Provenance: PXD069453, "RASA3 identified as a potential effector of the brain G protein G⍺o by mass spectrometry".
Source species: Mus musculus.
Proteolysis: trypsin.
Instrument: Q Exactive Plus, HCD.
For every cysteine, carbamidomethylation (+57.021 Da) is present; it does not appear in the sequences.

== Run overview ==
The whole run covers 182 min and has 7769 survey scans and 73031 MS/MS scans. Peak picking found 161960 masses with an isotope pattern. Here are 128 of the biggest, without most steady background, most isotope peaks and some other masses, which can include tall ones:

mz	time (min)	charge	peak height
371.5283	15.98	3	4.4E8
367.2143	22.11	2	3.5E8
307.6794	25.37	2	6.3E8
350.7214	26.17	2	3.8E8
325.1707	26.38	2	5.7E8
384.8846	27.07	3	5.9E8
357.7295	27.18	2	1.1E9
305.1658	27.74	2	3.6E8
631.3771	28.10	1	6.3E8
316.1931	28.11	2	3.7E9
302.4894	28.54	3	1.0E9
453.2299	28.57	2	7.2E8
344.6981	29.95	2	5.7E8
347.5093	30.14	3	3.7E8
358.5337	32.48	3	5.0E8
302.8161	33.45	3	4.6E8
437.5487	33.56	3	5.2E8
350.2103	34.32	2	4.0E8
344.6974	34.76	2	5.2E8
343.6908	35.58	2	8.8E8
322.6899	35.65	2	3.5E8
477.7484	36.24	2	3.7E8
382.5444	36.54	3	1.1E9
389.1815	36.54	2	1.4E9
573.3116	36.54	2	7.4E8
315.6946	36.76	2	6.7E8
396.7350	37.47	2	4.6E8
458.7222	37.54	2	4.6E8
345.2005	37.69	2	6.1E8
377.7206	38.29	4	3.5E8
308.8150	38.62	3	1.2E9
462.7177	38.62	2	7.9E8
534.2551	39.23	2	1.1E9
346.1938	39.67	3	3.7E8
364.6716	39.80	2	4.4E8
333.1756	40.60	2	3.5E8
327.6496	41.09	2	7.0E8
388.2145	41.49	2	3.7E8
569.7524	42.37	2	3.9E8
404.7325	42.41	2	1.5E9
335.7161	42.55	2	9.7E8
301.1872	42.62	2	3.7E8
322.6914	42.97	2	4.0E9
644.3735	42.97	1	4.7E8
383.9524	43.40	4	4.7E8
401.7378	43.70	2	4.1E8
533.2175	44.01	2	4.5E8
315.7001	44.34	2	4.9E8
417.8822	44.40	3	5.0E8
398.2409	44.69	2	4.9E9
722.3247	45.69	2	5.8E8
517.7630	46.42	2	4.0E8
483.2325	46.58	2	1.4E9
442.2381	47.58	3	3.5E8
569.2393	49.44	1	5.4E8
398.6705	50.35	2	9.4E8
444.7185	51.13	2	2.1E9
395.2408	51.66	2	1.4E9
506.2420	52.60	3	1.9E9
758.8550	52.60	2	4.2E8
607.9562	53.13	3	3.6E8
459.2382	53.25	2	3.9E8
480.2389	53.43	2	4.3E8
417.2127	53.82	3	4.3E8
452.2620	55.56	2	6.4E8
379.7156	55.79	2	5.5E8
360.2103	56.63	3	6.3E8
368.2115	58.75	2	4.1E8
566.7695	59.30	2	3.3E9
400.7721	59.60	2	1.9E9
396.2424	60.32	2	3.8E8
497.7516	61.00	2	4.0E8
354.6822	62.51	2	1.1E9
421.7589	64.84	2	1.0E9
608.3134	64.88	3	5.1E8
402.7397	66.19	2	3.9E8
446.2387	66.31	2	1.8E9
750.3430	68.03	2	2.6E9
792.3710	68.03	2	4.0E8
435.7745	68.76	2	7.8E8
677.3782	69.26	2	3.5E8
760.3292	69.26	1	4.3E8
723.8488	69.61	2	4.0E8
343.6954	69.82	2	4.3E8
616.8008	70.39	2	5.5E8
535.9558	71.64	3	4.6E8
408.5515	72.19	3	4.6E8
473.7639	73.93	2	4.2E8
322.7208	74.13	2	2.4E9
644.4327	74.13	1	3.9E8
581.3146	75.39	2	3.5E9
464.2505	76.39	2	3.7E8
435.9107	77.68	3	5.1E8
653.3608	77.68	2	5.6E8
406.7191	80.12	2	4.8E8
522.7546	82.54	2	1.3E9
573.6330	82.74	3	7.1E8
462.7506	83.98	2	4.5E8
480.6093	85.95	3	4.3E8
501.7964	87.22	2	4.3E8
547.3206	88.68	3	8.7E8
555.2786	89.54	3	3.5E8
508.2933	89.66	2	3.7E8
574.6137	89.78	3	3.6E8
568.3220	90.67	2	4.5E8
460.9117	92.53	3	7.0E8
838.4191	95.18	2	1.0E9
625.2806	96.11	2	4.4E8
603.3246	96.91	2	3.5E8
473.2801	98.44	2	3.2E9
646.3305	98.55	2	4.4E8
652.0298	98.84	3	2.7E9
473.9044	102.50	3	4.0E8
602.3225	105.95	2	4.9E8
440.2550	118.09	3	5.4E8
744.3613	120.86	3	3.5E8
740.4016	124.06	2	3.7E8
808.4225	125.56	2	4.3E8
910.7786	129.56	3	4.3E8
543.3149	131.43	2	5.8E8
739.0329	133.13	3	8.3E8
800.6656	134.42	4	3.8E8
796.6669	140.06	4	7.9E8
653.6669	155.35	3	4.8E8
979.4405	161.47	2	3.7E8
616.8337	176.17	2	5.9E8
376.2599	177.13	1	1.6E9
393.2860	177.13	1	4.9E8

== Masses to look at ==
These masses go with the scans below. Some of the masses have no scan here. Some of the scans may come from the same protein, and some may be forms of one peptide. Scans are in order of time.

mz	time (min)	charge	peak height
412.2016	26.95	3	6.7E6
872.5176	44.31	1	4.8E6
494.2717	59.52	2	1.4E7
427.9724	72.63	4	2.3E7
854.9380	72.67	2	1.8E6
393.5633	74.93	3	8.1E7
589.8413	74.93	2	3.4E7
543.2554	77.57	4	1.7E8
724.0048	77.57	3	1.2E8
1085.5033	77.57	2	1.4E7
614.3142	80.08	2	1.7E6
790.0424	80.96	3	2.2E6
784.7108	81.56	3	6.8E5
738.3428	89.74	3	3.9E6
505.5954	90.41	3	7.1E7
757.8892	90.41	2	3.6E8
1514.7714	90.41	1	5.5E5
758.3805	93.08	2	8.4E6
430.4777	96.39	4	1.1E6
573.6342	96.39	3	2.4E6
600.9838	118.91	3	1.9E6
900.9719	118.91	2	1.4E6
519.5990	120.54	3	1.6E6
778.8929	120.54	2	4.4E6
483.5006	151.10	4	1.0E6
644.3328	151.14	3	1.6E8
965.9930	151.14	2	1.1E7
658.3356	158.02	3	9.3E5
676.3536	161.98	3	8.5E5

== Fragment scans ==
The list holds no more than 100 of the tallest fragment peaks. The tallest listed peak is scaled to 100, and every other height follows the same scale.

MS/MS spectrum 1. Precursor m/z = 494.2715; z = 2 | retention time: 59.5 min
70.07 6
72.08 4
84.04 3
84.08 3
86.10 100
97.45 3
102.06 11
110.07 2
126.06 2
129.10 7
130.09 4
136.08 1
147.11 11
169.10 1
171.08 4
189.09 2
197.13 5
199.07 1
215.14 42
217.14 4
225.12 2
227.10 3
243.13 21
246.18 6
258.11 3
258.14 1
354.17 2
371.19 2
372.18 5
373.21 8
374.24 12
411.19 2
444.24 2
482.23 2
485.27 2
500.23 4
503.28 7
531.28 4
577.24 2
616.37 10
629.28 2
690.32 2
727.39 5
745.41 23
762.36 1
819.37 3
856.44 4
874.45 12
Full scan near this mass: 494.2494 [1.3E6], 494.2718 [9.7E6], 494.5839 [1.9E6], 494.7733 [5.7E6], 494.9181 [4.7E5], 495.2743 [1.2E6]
Ions assigned: 147.11 is y1 +K, 246.18 is y2 +V, 374.24 is y4 +GA, 503.28 is y5 +E, 616.37 is y6 +L, 745.41 is y7 +E, 373.21 is y7^2+, 874.45 is y8 +Q[+0.9840], 243.13 is b2 +LQ[+0.9840], 372.18 is b3 +E, 129.10 is y1-18, 130.09 is y1-17, 856.44 is y8-18, 225.12 is b2-18, 354.17 is b3-18, 215.14 is a2, 258.11 is internal EGA, 371.19 is internal LEGA, 72.08 is imm(V), 84.04 is imm(E-18), 84.08 is imm(K-17), 86.10 is imm(L/I), 102.06 is imm(E)
Shortlist: {"LQ[+0.9840]ELEGAVK": "99%"}
Source protein: Myosin-10 (Myh10, Q61879)

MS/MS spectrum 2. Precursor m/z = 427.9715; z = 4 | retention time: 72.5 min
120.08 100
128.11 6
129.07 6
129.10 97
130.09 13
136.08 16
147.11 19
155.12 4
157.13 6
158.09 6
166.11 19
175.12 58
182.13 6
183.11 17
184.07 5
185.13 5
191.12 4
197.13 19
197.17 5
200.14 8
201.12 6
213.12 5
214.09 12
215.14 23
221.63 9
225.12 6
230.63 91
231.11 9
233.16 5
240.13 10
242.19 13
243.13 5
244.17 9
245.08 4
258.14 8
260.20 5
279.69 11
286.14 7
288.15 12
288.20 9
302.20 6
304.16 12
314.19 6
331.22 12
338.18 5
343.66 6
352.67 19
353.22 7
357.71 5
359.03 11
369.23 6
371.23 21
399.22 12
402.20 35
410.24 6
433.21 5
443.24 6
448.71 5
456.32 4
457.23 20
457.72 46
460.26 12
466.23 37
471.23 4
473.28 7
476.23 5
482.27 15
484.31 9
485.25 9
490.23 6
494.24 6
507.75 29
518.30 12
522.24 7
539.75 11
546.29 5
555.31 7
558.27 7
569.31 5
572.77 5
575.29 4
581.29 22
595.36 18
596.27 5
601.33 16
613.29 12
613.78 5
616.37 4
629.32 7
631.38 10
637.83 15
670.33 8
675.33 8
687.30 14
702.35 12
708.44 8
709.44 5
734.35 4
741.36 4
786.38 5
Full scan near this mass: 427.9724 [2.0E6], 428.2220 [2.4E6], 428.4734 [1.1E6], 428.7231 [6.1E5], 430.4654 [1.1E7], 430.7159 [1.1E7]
Ions assigned: 175.12 is y1 +R, 331.22 is y2 +R, 166.11 is y2^2+, 460.26 is y3 +E, 230.63 is y3^2+, 575.29 is y4 +D, 288.15 is y4^2+, 352.67 is y5^2+ +E, 402.20 is y6^2+ +V, 466.23 is y7^2+ +Q, 539.75 is y8^2+ +M[+15.9949], 734.35 is y11^2+ +EIF, 242.19 is b2 +LK, 371.23 is b3 +E, 484.31 is b4 +I, 631.38 is b5 +F, 158.09 is y1-17, 314.19 is y2-17, 443.24 is y3-17, 221.63 is y3-18^2+, 558.27 is y4-17, 687.30 is y5-17, 343.66 is y5-18^2+, 786.38 is y6-17, 457.23 is y7-18^2+, 457.72 is y7-17^2+, 507.75 is y8-64^2+, 702.35 is y11-64^2+, 353.22 is b3-18, 456.32 is a4, 215.14 is internal EI-28, 225.12 is internal EI-18, 240.13 is internal KE-18, 243.13 is internal EI, 245.08 is internal ED, 258.14 is internal KE, 518.30 is internal KEIF, 522.24 is internal FM[+15.9949]QV, 120.08 is imm(F)
Shortlist: {"LKEIFM[+15.9949]QVEDERR": "99%"}
Source protein: Myosin-10 (Myh10, Q61879)

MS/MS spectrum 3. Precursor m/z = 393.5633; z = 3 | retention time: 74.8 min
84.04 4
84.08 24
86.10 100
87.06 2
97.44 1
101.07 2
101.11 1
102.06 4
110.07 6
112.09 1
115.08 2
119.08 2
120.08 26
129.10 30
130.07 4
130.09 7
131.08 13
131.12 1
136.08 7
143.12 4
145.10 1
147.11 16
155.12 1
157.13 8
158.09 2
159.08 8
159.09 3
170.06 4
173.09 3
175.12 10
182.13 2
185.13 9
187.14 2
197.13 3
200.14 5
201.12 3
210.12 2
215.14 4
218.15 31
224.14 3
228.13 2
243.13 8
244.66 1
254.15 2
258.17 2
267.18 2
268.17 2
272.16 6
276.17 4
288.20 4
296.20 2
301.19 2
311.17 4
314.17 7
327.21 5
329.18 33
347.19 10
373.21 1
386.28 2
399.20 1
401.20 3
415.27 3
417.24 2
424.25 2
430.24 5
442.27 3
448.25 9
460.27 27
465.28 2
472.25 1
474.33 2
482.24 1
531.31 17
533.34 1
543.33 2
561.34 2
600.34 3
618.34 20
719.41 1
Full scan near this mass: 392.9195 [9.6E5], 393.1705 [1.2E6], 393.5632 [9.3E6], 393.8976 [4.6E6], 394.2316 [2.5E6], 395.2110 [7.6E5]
Ions assigned: 147.11 is y1 +K, 218.15 is y2 +A, 347.19 is y3 +E, 460.27 is y4 +L, 531.31 is y5 +A, 618.34 is y6 +S, 276.17 is b2 +FK, 448.25 is b4 +AT, 561.34 is b5 +I, 719.41 is b7 +SA, 129.10 is y1-18, 130.09 is y1-17, 200.14 is y2-18, 201.12 is y2-17, 329.18 is y3-18, 442.27 is y4-18, 600.34 is y6-18, 430.24 is b4-18, 543.33 is b5-18, 533.34 is a5, 131.08 is internal SA-28, 145.10 is internal AT-28, 157.13 is internal AL-28, 159.08 is internal SA, 173.09 is internal AT, 185.13 is internal AL, 187.14 is internal TI-28, 197.13 is internal TI-18, 215.14 is internal TI, 243.13 is internal LE, 254.15 is internal ISA-18, 272.16 is internal ISA, 301.19 is internal KAT, 314.17 is internal ALE, 373.21 is internal ATIS, 401.20 is internal SALE, 84.04 is imm(E-18), 84.08 is imm(K-17), 86.10 is imm(L/I), 101.11 is imm(K), 102.06 is imm(E), 120.08 is imm(F)
Shortlist: {"FKATISALEAK": "99%"}
Source protein: Myosin-10 (Myh10, Q61879)

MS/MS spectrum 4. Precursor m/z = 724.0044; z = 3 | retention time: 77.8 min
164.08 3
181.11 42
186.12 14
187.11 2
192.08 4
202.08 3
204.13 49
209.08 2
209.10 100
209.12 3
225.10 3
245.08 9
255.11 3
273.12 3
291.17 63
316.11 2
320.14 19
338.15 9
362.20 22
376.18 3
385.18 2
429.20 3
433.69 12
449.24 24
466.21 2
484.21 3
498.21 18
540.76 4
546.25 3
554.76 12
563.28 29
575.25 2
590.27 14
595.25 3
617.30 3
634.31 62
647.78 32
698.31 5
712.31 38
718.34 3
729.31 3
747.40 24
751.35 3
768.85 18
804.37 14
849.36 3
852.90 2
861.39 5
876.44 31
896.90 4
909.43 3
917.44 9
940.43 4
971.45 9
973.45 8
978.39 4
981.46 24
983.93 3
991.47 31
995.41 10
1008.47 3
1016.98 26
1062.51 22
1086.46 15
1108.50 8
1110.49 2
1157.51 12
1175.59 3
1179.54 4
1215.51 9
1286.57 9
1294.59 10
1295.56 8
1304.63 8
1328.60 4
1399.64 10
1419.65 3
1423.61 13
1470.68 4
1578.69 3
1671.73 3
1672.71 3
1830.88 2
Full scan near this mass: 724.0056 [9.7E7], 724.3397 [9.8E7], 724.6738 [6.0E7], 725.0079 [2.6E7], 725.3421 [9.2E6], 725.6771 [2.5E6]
Ions assigned: 204.13 is y2 +GK, 291.17 is y3 +S, 362.20 is y4 +A, 449.24 is y5 +S, 563.28 is y6 +N, 634.31 is y7 +A, 747.40 is y8 +I, 876.44 is y9 +E, 991.47 is y10 +D, 1062.51 is y11 +A, 1175.59 is y12 +L, 1304.63 is y13 +E, 1419.65 is y14 +D, 852.90 is y16^2+ +ER, 981.46 is y18^2+ +EQ, 1016.98 is y19^2+ +A, 209.10 is b2 +HA, 338.15 is b3 +E, 466.21 is b4 +Q, 595.25 is b5 +E, 751.35 is b6 +R, 376.18 is b6^2+, 433.69 is b7^2+ +D, 995.41 is b8 +E, 498.21 is b8^2+, 1108.50 is b9 +L, 554.76 is b9^2+, 1179.54 is b10 +A, 590.27 is b10^2+, 647.78 is b11^2+ +D, 1423.61 is b12 +E, 712.31 is b12^2+, 768.85 is b13^2+ +I, 804.37 is b14^2+ +A, 861.39 is b15^2+ +N, 940.43 is b17^2+ +SA, 983.93 is b18^2+ +S, 186.12 is y2-18, 187.11 is y2-17, 546.25 is y6-17, 617.30 is y7-17, 973.45 is y10-18, 1008.47 is y19-17^2+, 320.14 is b3-18, 849.36 is b7-17, 978.39 is b8-17, 181.11 is a2, 718.34 is prec-17^3+, 202.08 is internal NS, 245.08 is internal DE, 255.11 is internal ANS-18, 273.12 is internal ANS, 316.11 is internal ADE, 429.20 is internal DELA
Shortlist: {"HAEQERDELADEIANSASGK": "99%"}
Source protein: Myosin-10 (Myh10, Q61879)

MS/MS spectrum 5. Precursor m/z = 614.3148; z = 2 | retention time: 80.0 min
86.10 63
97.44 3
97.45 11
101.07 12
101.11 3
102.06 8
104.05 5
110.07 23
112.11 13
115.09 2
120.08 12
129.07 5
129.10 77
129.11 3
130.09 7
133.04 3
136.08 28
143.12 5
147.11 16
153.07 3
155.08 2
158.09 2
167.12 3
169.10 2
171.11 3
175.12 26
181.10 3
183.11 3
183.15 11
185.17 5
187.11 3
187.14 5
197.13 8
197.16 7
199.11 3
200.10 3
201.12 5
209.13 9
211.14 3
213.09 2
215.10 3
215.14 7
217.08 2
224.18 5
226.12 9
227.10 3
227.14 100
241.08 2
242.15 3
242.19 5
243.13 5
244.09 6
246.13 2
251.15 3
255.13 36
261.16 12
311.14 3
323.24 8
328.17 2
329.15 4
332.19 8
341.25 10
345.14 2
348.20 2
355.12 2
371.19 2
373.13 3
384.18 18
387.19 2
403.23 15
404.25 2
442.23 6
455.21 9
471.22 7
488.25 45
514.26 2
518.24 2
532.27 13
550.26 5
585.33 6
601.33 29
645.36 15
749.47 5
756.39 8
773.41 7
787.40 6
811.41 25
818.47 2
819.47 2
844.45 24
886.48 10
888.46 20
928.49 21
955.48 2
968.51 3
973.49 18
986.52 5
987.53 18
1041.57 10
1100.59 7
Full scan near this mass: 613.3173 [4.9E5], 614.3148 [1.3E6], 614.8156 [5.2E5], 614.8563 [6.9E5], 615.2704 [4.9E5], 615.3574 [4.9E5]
Ions assigned: 147.11 is y1 +K, 261.16 is y2 +N, 332.19 is y3 +A, 403.23 is y4 +A, 532.27 is y5 +E, 645.36 is y6 +I, 773.41 is y7 +Q, 844.45 is y8 +A, 973.49 is y9 +E, 255.13 is b2 +[+26.0157]-DL, 384.18 is b3 +E, 455.21 is b4 +A, 129.10 is y1-18, 130.09 is y1-17, 514.26 is y5-18, 756.39 is y7-17, 955.48 is y9-18, 227.14 is a2, 371.19 is internal QIE, 442.23 is internal LEAQ, 86.10 is imm(L/I), 101.07 is imm(Q), 101.11 is imm(K), 102.06 is imm(E)
Shortlist: {"[+26.0157]-DLEAQIEAANK": "85%", "something unlisted": "15%"}
Source protein: Myosin-10 (Myh10, Q61879)

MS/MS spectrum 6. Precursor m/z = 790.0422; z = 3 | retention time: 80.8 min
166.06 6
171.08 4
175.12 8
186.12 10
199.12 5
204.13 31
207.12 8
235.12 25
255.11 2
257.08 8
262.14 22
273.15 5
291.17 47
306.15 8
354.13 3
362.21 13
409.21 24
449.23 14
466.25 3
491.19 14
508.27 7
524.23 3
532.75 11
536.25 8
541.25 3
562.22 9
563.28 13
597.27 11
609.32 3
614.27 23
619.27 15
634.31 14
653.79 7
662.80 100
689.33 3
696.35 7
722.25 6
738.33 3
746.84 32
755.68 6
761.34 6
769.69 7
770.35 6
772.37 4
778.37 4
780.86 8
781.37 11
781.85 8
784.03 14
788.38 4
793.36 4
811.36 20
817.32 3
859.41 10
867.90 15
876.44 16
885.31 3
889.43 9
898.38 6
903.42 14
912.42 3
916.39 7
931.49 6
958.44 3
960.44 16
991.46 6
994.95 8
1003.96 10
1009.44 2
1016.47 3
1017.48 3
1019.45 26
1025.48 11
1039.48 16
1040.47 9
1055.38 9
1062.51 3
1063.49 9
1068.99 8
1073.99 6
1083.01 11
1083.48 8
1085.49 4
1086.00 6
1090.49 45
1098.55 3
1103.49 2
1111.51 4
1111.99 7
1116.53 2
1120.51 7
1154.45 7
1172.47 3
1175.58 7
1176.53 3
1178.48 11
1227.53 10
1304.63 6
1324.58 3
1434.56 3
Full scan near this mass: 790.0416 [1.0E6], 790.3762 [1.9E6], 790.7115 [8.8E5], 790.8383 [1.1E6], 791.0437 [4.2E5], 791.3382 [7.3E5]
Ions assigned: 204.13 is y2 +GK, 291.17 is y3 +S, 362.21 is y4 +A, 449.23 is y5 +S, 563.28 is y6 +N, 634.31 is y7 +A, 876.44 is y9 +EI, 991.46 is y10 +D, 1062.51 is y11 +A, 1175.58 is y12 +L, 1304.63 is y13 +E, 788.38 is y15^2+ +RD, 1085.49 is y20^2+, 199.12 is b1 +[+42.0106]-R, 536.25 is b4 +HAE, 793.36 is b6 +QE, 532.75 is b8^2+ +RD, 597.27 is b9^2+ +E, 689.33 is b11^2+ +LA, 746.84 is b12^2+ +D, 811.36 is b13^2+ +E, 867.90 is b14^2+ +I, 903.42 is b15^2+ +A, 960.44 is b16^2+ +N, 1003.96 is b17^2+ +S, 1039.48 is b18^2+ +A, 1083.01 is b19^2+ +S, 1111.51 is b20^2+ +G, 186.12 is y2-18, 273.15 is y3-18, 859.41 is y9-17, 524.23 is b8-17^2+, 738.33 is b12-17^2+, 994.95 is b17-18^2+, 1073.99 is b19-18^2+, 784.03 is prec-18^3+, 1086.00 is y20^2+ M+1
Shortlist: {"[+42.0106]-RHAEQERDELADEIANSASGK": "50%", "something unlisted": "50%"}
Source protein: Myosin-10 (Myh10, Q61879), if the peptide is right

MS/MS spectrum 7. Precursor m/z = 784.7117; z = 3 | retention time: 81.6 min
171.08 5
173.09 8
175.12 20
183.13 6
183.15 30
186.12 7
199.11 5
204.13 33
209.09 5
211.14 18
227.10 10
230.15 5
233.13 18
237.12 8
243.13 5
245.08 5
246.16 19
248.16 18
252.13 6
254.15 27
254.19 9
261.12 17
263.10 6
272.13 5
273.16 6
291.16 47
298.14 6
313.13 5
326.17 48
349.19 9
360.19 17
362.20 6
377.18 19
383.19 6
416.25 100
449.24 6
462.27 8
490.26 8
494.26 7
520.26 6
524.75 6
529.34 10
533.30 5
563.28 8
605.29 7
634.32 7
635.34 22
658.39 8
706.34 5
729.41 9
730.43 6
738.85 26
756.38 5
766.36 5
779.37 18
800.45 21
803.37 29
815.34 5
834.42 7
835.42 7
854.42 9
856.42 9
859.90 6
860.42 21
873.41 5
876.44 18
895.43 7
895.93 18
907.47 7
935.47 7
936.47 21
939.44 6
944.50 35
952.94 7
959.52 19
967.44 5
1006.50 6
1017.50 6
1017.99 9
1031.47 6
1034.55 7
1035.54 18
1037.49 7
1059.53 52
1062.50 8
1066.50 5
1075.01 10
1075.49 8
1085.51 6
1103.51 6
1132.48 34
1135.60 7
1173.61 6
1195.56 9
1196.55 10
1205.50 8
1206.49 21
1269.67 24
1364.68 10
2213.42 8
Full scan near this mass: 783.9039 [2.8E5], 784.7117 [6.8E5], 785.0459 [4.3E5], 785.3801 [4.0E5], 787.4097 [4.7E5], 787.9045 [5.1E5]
Relative to scan 4, the neutral mass is about 182.12 Da heavier. The peaks in common include that scan's y2, y3, y4, y5, y6, y7, y9 and y11. Moved by the same mass, divided by the ion's charge: scan 4's b3 to 520.26 (b4 here), b7^2+ to 524.75 (b8^2+ here), b11^2+ to 738.85 (b12^2+ here), b12^2+ to 803.37 (b13^2+ here), b13^2+ to 859.90 (b14^2+ here).
Ions assigned: 204.13 is y2 +GK, 291.16 is y3 +S, 362.20 is y4 +A, 449.24 is y5 +S, 563.28 is y6 +N, 634.32 is y7 +A, 876.44 is y9 +EI, 1062.50 is y11 +AD, 1085.51 is y20^2+, 183.13 is b1 +[+26.0157]-R, 520.26 is b4 +HAE, 524.75 is b8^2+, 738.85 is b12^2+, 803.37 is b13^2+ +E, 859.90 is b14^2+ +I, 895.43 is b15^2+ +A, 1031.47 is b18^2+ +NSA, 1075.01 is b19^2+ +S, 1103.51 is b20^2+ +G, 186.12 is y2-18, 273.16 is y3-18, 173.09 is y4-17^2+, 779.37 is y15-18^2+, 1066.50 is b19-17^2+
Shortlist: {"[+26.0157]-RHAEQERDELADEIANSASGK": "55%", "something unlisted": "45%"}
Source protein: Myosin-10 (Myh10, Q61879), if the peptide is right

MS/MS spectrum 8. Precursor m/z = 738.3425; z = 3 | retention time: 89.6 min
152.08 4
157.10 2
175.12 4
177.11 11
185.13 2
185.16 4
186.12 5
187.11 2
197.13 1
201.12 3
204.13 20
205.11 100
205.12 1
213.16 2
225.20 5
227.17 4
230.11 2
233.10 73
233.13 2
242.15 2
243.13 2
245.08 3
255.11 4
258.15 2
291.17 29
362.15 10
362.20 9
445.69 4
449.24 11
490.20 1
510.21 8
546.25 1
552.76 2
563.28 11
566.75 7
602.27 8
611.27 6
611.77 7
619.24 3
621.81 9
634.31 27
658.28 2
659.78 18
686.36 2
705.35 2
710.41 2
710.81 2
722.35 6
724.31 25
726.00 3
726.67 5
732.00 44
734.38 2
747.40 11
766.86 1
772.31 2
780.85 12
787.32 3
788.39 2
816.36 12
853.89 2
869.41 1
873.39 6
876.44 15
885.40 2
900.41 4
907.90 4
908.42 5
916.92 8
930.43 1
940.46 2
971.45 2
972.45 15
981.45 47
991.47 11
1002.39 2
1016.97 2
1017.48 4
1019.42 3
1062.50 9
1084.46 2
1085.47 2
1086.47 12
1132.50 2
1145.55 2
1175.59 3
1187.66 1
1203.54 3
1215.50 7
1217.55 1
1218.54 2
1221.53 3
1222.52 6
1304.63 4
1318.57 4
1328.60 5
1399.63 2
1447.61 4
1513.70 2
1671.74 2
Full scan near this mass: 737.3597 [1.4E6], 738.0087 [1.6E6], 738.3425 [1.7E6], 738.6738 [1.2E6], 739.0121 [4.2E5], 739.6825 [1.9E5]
Against scan 4, this peptide measures about 43.01 Da heavier. Shared peaks include scan 4's y8, y9, y10, y11, y12, y13, y18^2+ and y19^2+.
Ions assigned: 204.13 is y2 +GK, 291.17 is y3 +S, 362.20 is y4 +A, 449.24 is y5 +S, 563.28 is y6 +N, 634.31 is y7 +A, 747.40 is y8 +I, 876.44 is y9 +E, 991.47 is y10 +D, 1062.50 is y11 +A, 1175.59 is y12 +L, 1304.63 is y13 +E, 788.39 is y15^2+ +RD, 981.45 is y18^2+ +EQE, 1016.97 is y19^2+ +A, 255.11 is b4^2+, 186.12 is y2-18, 187.11 is y2-17, 546.25 is y6-17, 908.42 is y17-17^2+, 972.45 is y18-18^2+, 1017.48 is y19^2+ M+1
Shortlist: {"[+43.0058]-HAEQERDELADEIANSASGK": "85%", "something unlisted": "15%"}
Source protein: Myosin-10 (Myh10, Q61879)

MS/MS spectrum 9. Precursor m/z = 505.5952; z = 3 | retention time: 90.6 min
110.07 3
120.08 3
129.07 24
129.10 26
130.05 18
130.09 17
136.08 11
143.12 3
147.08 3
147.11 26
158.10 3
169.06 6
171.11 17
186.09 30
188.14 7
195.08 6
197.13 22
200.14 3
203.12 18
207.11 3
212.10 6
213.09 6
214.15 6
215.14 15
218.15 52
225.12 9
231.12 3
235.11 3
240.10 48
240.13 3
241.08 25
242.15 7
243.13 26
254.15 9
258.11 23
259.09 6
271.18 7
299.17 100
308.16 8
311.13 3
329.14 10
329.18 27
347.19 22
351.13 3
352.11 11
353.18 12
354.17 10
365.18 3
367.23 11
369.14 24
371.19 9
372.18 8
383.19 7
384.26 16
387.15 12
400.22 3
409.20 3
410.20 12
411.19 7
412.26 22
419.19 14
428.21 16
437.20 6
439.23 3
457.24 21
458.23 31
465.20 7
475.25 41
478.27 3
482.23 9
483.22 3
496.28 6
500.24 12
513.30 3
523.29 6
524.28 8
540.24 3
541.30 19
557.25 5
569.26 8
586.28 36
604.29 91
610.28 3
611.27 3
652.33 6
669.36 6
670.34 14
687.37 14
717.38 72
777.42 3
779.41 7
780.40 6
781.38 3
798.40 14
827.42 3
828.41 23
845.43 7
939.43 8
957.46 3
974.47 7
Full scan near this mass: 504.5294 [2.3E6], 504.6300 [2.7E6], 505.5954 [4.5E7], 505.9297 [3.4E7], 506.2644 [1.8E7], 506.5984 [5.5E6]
Ions assigned: 147.11 is y1 +K, 218.15 is y2 +A, 347.19 is y3 +E, 475.25 is y4 +Q, 604.29 is y5 +E, 717.38 is y6 +L, 845.43 is y7 +Q, 974.47 is y8 +E, 171.11 is b2 +IG, 299.17 is b3 +Q, 412.26 is b4 +L, 541.30 is b5 +E, 670.34 is b6 +E, 798.40 is b7 +Q, 129.10 is y1-18, 130.09 is y1-17, 200.14 is y2-18, 329.18 is y3-18, 457.24 is y4-18, 458.23 is y4-17, 586.28 is y5-18, 827.42 is y7-18, 828.41 is y7-17, 957.46 is y8-17, 523.29 is b5-18, 524.28 is b5-17, 652.33 is b6-18, 143.12 is a2, 271.18 is a3, 384.26 is a4, 513.30 is a5, 186.09 is internal GQ, 214.15 is internal QL-28, 215.14 is internal LE-28, 225.12 is internal LE-18, 240.10 is internal EQ-18, 241.08 is internal EE-18, 242.15 is internal QL, 243.13 is internal LE, 258.11 is internal EQ, 259.09 is internal EE, 311.13 is internal QEA-18, 329.14 is internal QEA, 353.18 is internal QLE-18, 354.17 is internal LEE-18, 369.14 is internal EEQ-18, 371.19 is internal QLE, 372.18 is internal LEE, 387.15 is internal EEQ, 428.21 is internal GQLE, 500.24 is internal QLEE
Shortlist: {"IGQLEEQLEQEAK": "99%"}
Source protein: Myosin-10 (Myh10, Q61879)

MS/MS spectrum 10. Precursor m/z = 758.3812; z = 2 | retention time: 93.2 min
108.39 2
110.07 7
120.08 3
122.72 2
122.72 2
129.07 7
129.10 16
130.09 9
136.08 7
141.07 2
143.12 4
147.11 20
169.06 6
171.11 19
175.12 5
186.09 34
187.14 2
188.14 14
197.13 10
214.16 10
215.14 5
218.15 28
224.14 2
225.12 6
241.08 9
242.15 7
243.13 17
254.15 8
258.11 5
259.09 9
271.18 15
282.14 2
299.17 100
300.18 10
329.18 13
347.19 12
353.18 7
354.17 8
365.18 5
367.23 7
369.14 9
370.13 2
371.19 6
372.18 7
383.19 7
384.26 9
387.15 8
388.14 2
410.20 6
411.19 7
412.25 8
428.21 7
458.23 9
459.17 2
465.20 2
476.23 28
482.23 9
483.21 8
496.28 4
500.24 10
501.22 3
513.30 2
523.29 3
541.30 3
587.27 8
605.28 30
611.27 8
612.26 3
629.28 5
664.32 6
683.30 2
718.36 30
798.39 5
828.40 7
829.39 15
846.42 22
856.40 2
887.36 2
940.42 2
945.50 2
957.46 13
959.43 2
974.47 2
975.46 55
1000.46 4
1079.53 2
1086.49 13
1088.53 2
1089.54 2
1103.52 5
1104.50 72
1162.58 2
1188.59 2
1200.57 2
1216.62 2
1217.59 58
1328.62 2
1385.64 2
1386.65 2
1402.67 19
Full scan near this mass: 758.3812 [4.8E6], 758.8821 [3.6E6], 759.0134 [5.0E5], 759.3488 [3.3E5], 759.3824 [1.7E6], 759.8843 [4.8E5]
Relative to scan 9, this peptide measures about 0.98 Da heavier. Shared peaks include that scan's b2, b3, b4, b5, y1, y2 and y3. Shifted by that mass: scan 9's y4 to 476.23, y5 to 605.28, y6 to 718.36, y7 to 846.42, y8 to 975.46.
Ions assigned: 147.11 is y1 +K, 218.15 is y2 +A, 347.19 is y3 +E, 476.23 is y4 +Q[+0.9840], 605.28 is y5 +E, 718.36 is y6 +L, 846.42 is y7 +Q, 975.46 is y8 +E, 1104.50 is y9 +E, 1217.59 is y10 +L, 1402.67 is y12 +GQ, 171.11 is b2 +IG, 299.17 is b3 +Q, 412.25 is b4 +L, 541.30 is b5 +E, 129.10 is y1-18, 130.09 is y1-17, 329.18 is y3-18, 458.23 is y4-18, 587.27 is y5-18, 828.40 is y7-18, 829.39 is y7-17, 957.46 is y8-18, 1086.49 is y9-18, 1200.57 is y10-17, 1328.62 is y11-17, 664.32 is y11-18^2+, 1385.64 is y12-17, 282.14 is b3-17, 523.29 is b5-18, 143.12 is a2, 271.18 is a3, 384.26 is a4, 513.30 is a5, 186.09 is internal GQ, 214.16 is internal QL-28, 215.14 is internal LE-28, 225.12 is internal LE-18, 241.08 is internal EE-18, 242.15 is internal QL, 243.13 is internal LE, 258.11 is internal EQ, 259.09 is internal EE, 353.18 is internal QLE-18, 354.17 is internal LEE-18, 369.14 is internal EEQ-18, 370.13 is internal EQ[+0.9840]E-18, 371.19 is internal QLE, 372.18 is internal LEE, 387.15 is internal EEQ, 388.14 is internal EQ[+0.9840]E, 428.21 is internal GQLE, 459.17 is internal EQ[+0.9840]EA, 500.24 is internal QLEE, 501.22 is internal LEQ[+0.9840]E, 1386.65 is y12-17 M+1
Shortlist: {"IGQLEEQLEQ[+0.9840]EAK": "99%"}
Source protein: Myosin-10 (Myh10, Q61879)

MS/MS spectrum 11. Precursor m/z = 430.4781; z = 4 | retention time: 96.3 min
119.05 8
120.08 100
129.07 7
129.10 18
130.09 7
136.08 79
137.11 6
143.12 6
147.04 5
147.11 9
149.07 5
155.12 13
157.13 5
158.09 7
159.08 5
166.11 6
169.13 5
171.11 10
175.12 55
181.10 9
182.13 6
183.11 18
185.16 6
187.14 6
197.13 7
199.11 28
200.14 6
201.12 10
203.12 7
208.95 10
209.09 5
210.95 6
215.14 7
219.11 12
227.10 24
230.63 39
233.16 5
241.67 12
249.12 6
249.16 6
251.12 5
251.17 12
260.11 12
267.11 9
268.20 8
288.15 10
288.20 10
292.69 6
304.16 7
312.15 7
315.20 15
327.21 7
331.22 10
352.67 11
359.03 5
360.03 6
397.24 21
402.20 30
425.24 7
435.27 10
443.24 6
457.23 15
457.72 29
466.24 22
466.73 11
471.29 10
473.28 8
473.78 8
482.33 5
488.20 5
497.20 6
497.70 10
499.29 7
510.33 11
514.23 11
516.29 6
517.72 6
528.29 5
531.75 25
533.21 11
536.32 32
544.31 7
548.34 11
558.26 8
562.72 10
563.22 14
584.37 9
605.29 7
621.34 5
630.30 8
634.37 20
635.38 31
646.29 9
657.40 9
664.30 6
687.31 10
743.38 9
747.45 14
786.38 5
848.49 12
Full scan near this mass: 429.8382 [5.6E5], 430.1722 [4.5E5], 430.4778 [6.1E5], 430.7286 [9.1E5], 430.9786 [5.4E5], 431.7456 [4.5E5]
Compared with scan 2, the neutral mass is about 10.03 Da heavier. Shared peaks include that scan's y1, y2, y2^2+, y3^2+, y4^2+, y5^2+, y6^2+ and y7^2+.
Ions assigned: 175.12 is y1 +R, 331.22 is y2 +R, 166.11 is y2^2+, 230.63 is y3^2+ +E, 288.15 is y4^2+ +D, 352.67 is y5^2+ +E, 402.20 is y6^2+ +V, 466.24 is y7^2+ +Q, 531.75 is y8^2+ +M, 605.29 is y9^2+ +F, 268.20 is b2 +[+26.0157]-LK, 397.24 is b3 +E, 510.33 is b4 +I, 657.40 is b5 +F, 158.09 is y1-17, 443.24 is y3-17, 558.26 is y4-17, 687.31 is y5-17, 786.38 is y6-17, 457.23 is y7-18^2+, 457.72 is y7-17^2+, 251.17 is b2-17, 482.33 is a4, 120.08 is imm(F)
Shortlist: {"[+26.0157]-LKEIFMQVEDERR": "85%", "something unlisted": "15%"}
Source protein: Myosin-10 (Myh10, Q61879)

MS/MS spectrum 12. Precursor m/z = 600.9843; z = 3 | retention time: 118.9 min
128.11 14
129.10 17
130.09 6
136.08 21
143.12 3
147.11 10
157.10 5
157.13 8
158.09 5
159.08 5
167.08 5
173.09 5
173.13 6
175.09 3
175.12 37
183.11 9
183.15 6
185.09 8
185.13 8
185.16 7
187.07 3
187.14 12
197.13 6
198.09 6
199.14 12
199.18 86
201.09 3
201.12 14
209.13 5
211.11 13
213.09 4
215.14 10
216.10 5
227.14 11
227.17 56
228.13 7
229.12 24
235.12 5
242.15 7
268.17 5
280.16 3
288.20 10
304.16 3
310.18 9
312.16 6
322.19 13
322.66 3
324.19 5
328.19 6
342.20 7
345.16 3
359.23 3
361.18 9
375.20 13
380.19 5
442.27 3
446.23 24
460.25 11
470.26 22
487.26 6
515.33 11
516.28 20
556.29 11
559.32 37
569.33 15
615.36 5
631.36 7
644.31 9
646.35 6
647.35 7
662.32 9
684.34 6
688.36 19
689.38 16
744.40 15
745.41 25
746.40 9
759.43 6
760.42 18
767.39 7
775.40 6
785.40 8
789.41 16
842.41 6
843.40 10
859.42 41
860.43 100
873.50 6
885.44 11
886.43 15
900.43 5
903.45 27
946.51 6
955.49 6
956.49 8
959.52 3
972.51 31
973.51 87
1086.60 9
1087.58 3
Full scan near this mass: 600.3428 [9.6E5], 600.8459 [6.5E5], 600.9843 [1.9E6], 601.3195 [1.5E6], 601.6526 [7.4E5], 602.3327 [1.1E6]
Ions assigned: 175.12 is y1 +R, 304.16 is y2 +E, 375.20 is y3 +A, 446.23 is y4 +A, 559.32 is y5 +L, 280.16 is y5^2+, 688.36 is y6 +E, 789.41 is y7 +T, 903.45 is y8 +N, 229.12 is b2 +[+26.0157]-TT, 342.20 is b3 +L, 470.26 is b4 +Q, 569.33 is b5 +V, 785.40 is b7 +DT, 158.09 is y1-17, 885.44 is y8-18, 886.43 is y8-17, 211.11 is b2-18, 324.19 is b3-18, 767.39 is b7-18, 201.12 is a2
Shortlist: {"[+26.0157]-TTLQVDTLNTELAAER": "85%", "something unlisted": "15%"}
Source protein: Myosin-10 (Myh10, Q61879)

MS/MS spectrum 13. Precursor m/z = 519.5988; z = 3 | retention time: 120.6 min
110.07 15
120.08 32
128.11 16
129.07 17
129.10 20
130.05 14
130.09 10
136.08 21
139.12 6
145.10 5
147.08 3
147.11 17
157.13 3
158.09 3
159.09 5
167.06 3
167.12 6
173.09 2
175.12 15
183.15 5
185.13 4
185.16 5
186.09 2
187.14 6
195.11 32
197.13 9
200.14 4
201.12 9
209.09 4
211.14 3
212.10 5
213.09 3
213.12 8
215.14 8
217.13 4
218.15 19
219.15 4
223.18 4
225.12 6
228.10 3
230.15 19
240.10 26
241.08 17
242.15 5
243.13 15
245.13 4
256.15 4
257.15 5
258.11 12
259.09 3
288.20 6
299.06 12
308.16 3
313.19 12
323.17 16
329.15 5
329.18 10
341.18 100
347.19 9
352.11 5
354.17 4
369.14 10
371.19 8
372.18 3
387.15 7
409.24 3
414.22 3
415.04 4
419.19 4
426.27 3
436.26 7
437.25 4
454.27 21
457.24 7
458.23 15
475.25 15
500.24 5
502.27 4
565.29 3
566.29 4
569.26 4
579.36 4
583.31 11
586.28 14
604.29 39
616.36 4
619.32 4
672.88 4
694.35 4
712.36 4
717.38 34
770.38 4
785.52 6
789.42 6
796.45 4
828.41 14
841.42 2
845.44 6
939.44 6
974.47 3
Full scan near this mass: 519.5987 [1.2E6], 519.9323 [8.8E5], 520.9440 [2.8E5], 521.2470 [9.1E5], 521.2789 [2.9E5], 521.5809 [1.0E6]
Compared with scan 9, the neutral mass is about 42.01 Da heavier. The peaks in common include that scan's y1, y2, y3, y4, y5, y6, y7 and y8. Moved by the same mass: that scan's b2 to 213.12, b3 to 341.18, b4 to 454.27, b5 to 583.31, b6 to 712.36.
Ions assigned: 147.11 is y1 +K, 218.15 is y2 +A, 347.19 is y3 +E, 475.25 is y4 +Q, 604.29 is y5 +E, 717.38 is y6 +L, 845.44 is y7 +Q, 974.47 is y8 +E, 213.12 is b2 +[+42.0106]-IG, 341.18 is b3 +Q, 454.27 is b4 +L, 583.31 is b5 +E, 712.36 is b6 +E, 129.10 is y1-18, 130.09 is y1-17, 200.14 is y2-18, 201.12 is y2-17, 329.18 is y3-18, 457.24 is y4-18, 458.23 is y4-17, 586.28 is y5-18, 828.41 is y7-17, 414.22 is y7-18^2+, 195.11 is b2-18, 323.17 is b3-18, 436.26 is b4-18, 565.29 is b5-18, 694.35 is b6-18, 128.11 is a1, 185.13 is a2, 313.19 is a3, 426.27 is a4, 158.09 is internal GQ-28, 186.09 is internal GQ, 215.14 is internal LE-28, 225.12 is internal LE-18, 240.10 is internal EQ-18, 241.08 is internal EE-18, 242.15 is internal QL, 243.13 is internal LE, 258.11 is internal EQ, 259.09 is internal EE, 329.15 is internal QEA, 354.17 is internal LEE-18, 369.14 is internal EEQ-18, 371.19 is internal QLE, 372.18 is internal LEE, 387.15 is internal EEQ, 500.24 is internal QLEE, 219.15 is y2 M+1
Shortlist: {"[+42.0106]-IGQLEEQLEQEAK": "85%", "something unlisted": "15%"}
Source protein: Myosin-10 (Myh10, Q61879)

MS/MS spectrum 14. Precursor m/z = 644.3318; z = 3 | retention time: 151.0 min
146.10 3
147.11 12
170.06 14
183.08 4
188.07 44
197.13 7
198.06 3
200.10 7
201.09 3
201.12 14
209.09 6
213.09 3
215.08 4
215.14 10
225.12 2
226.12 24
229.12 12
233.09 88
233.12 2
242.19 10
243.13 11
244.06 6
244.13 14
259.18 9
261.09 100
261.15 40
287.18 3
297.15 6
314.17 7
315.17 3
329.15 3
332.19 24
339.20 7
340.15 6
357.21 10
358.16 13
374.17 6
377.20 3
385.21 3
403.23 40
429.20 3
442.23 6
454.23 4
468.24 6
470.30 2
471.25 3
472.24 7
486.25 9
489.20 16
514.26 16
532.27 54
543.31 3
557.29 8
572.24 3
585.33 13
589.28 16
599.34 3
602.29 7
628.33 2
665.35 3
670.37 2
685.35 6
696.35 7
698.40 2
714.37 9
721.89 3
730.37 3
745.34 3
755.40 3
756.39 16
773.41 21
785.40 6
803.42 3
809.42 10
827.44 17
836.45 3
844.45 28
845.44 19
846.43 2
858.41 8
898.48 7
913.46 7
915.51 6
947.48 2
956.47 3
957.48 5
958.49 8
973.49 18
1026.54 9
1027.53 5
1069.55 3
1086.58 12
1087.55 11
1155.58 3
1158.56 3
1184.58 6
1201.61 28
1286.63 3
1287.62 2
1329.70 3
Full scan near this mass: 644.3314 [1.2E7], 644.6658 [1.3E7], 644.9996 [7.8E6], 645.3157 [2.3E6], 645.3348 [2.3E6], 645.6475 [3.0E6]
Relative to scan 5, this peptide measures about 703.36 Da heavier. Shared peaks include scan 5's y1, y2, y3, y4, y5, y7, y8 and y9. Shifted by that mass: scan 5's b2 to 958.49 (b8 here), b4 to 1158.56 (b10 here).
Ions assigned: 147.11 is y1 +K, 261.15 is y2 +N, 332.19 is y3 +A, 403.23 is y4 +A, 532.27 is y5 +E, 773.41 is y7 +QI, 844.45 is y8 +A, 973.49 is y9 +E, 1086.58 is y10 +L, 1201.61 is y11 +D, 1329.70 is y12 +K, 665.35 is y12^2+, 721.89 is y13^2+ +L, 261.09 is b2 +ME, 374.17 is b3 +I, 489.20 is b4 +D, 602.29 is b5 +L, 730.37 is b6 +K, 958.49 is b8 +DL, 1158.56 is b10 +EA, 1286.63 is b11 +Q, 244.13 is y2-17, 315.17 is y3-17, 514.26 is y5-18, 628.33 is y6-17, 314.17 is y6-18^2+, 755.40 is y7-18, 756.39 is y7-17, 956.47 is y9-17, 1069.55 is y10-17, 1184.58 is y11-17, 827.44 is y15-17^2+, 233.09 is a2, 183.08 is internal EA-18, 200.10 is internal AQ, 201.09 is internal EA, 201.12 is internal ID-28, 215.14 is internal EI-28, 225.12 is internal EI-18, 229.12 is internal ID, 242.19 is internal LK, 243.13 is internal EI, 340.15 is internal EID-18, 357.21 is internal DLK, 358.16 is internal EID, 385.21 is internal IEAA, 429.20 is internal DLEA, 442.23 is internal LEAQ, 470.30 is internal IDLK, 471.25 is internal EIDL, 472.24 is internal DLKD, 486.25 is internal KDLE
Shortlist: {"MEIDLKDLEAQIEAANK": "99%"}
Source protein: Myosin-10 (Myh10, Q61879)

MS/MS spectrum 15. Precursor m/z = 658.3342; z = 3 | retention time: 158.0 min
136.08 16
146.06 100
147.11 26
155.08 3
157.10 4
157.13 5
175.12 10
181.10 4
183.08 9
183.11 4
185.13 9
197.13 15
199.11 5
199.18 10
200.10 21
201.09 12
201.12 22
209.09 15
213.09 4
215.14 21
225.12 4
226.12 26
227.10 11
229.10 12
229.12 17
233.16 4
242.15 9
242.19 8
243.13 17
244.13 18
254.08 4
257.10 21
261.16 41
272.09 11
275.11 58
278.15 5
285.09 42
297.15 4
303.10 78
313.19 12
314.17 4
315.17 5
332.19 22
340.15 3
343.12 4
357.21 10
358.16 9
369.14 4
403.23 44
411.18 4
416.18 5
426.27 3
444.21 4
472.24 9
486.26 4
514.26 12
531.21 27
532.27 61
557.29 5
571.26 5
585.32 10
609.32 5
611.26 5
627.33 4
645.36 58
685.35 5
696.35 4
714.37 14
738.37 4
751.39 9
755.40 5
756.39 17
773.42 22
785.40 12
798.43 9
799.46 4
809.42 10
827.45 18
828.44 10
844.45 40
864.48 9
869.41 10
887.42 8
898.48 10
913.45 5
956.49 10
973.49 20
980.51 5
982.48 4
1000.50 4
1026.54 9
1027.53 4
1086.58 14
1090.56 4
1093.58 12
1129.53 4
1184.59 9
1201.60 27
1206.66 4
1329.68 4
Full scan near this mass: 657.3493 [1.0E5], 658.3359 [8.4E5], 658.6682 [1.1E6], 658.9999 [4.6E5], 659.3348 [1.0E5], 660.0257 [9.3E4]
Relative to scan 14, this peptide measures about 42.01 Da heavier. Shared peaks include scan 14's y3, y4, y5, y7, y8, y9, y10 and y11. Shifted by that mass: that scan's b2 to 303.10, b3 to 416.18, b4 to 531.21, b8 to 1000.50.
Ions assigned: 147.11 is y1 +K, 261.16 is y2 +N, 332.19 is y3 +A, 403.23 is y4 +A, 532.27 is y5 +E, 645.36 is y6 +I, 773.42 is y7 +Q, 844.45 is y8 +A, 973.49 is y9 +E, 1086.58 is y10 +L, 1201.60 is y11 +D, 303.10 is b2 +[+42.0106]-ME, 416.18 is b3 +I, 531.21 is b4 +D, 887.42 is b7 +LKD, 444.21 is b7^2+, 1000.50 is b8 +L, 244.13 is y2-17, 315.17 is y3-17, 514.26 is y5-18, 755.40 is y7-18, 756.39 is y7-17, 1184.59 is y11-17, 285.09 is b2-18, 869.41 is b7-18, 982.48 is b8-18, 146.06 is a1, 275.11 is a2, 183.08 is internal EA-18, 200.10 is internal AQ, 201.09 is internal EA, 201.12 is internal ID-28, 215.14 is internal EI-28, 225.12 is internal EI-18, 229.12 is internal ID, 242.15 is internal QI, 242.19 is internal LK, 243.13 is internal EI, 313.19 is internal AQI, 314.17 is internal LEA, 340.15 is internal EID-18, 357.21 is internal DLK, 358.16 is internal EID, 472.24 is internal DLKD, 486.26 is internal KDLE
Shortlist: {"[+42.0106]-MEIDLKDLEAQIEAANK": "85%", "something unlisted": "15%"}
Source protein: Myosin-10 (Myh10, Q61879)

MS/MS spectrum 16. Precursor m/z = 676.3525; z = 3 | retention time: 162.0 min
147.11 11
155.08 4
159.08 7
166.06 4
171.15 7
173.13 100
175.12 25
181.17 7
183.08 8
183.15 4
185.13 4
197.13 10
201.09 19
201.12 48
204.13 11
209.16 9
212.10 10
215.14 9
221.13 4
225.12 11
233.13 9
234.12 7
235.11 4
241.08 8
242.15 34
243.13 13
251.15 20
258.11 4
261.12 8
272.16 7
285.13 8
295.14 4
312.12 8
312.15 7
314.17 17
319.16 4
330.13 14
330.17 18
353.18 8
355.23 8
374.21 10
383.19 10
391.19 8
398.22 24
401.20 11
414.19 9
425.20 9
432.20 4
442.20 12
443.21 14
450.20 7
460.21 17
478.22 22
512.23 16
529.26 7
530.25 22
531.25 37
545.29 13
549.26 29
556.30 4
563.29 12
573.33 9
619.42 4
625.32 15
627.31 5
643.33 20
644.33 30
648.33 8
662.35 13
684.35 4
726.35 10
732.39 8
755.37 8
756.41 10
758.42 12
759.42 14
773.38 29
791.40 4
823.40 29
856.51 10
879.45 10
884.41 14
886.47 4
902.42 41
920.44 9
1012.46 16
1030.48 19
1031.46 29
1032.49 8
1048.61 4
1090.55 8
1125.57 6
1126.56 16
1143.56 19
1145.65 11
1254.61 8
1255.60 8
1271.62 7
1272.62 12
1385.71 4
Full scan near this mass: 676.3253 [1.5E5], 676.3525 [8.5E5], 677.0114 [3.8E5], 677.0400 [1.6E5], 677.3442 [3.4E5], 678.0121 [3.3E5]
Ions assigned: no ion series assigned
Shortlist: unidentified

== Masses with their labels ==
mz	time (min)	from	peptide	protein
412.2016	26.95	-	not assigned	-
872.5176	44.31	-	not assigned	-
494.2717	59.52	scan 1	LQ[+0.9840]ELEGAVK	Myh10
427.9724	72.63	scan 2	LKEIFM[+15.9949]QVEDERR	Myh10
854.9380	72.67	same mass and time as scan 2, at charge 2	LKEIFM[+15.9949]QVEDERR	Myh10
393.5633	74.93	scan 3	FKATISALEAK	Myh10
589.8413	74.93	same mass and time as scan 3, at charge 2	FKATISALEAK	Myh10
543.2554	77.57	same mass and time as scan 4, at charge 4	HAEQERDELADEIANSASGK	Myh10
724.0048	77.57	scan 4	HAEQERDELADEIANSASGK	Myh10
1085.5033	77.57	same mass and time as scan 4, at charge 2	HAEQERDELADEIANSASGK	Myh10
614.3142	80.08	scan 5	[+26.0157]-DLEAQIEAANK	Myh10
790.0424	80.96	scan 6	[+42.0106]-RHAEQERDELADEIANSASGK (only a guess)	Myh10, if the peptide is right
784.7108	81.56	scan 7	[+26.0157]-RHAEQERDELADEIANSASGK (uncertain)	Myh10, if the peptide is right
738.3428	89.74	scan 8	[+43.0058]-HAEQERDELADEIANSASGK	Myh10
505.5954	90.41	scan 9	IGQLEEQLEQEAK	Myh10
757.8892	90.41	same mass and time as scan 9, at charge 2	IGQLEEQLEQEAK	Myh10
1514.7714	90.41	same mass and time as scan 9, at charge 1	IGQLEEQLEQEAK	Myh10
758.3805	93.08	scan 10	IGQLEEQLEQ[+0.9840]EAK	Myh10
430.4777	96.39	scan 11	[+26.0157]-LKEIFMQVEDERR	Myh10
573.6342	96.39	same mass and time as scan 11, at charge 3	[+26.0157]-LKEIFMQVEDERR	Myh10
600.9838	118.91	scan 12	[+26.0157]-TTLQVDTLNTELAAER	Myh10
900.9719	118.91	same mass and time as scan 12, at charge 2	[+26.0157]-TTLQVDTLNTELAAER	Myh10
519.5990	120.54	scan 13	[+42.0106]-IGQLEEQLEQEAK	Myh10
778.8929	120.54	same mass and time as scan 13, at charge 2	[+42.0106]-IGQLEEQLEQEAK	Myh10
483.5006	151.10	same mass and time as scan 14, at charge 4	MEIDLKDLEAQIEAANK	Myh10
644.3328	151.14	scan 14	MEIDLKDLEAQIEAANK	Myh10
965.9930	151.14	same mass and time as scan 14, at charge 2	MEIDLKDLEAQIEAANK	Myh10
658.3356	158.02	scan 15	[+42.0106]-MEIDLKDLEAQIEAANK	Myh10
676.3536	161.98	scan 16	not assigned	-

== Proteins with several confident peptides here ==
- Scans 1, 2, 3, 4, 5, 8, 9, 10, 11, 12, 13, 14 and 15: 8 peptides of Myosin-10 (Myh10, Q61879). These scans cover residues 1622-1638, 1705-1724, 1762-1777, 1801-1809, 1812-1835 and 1851-1863 of its 1976 residues. Scans 6 and 7 may belong here too.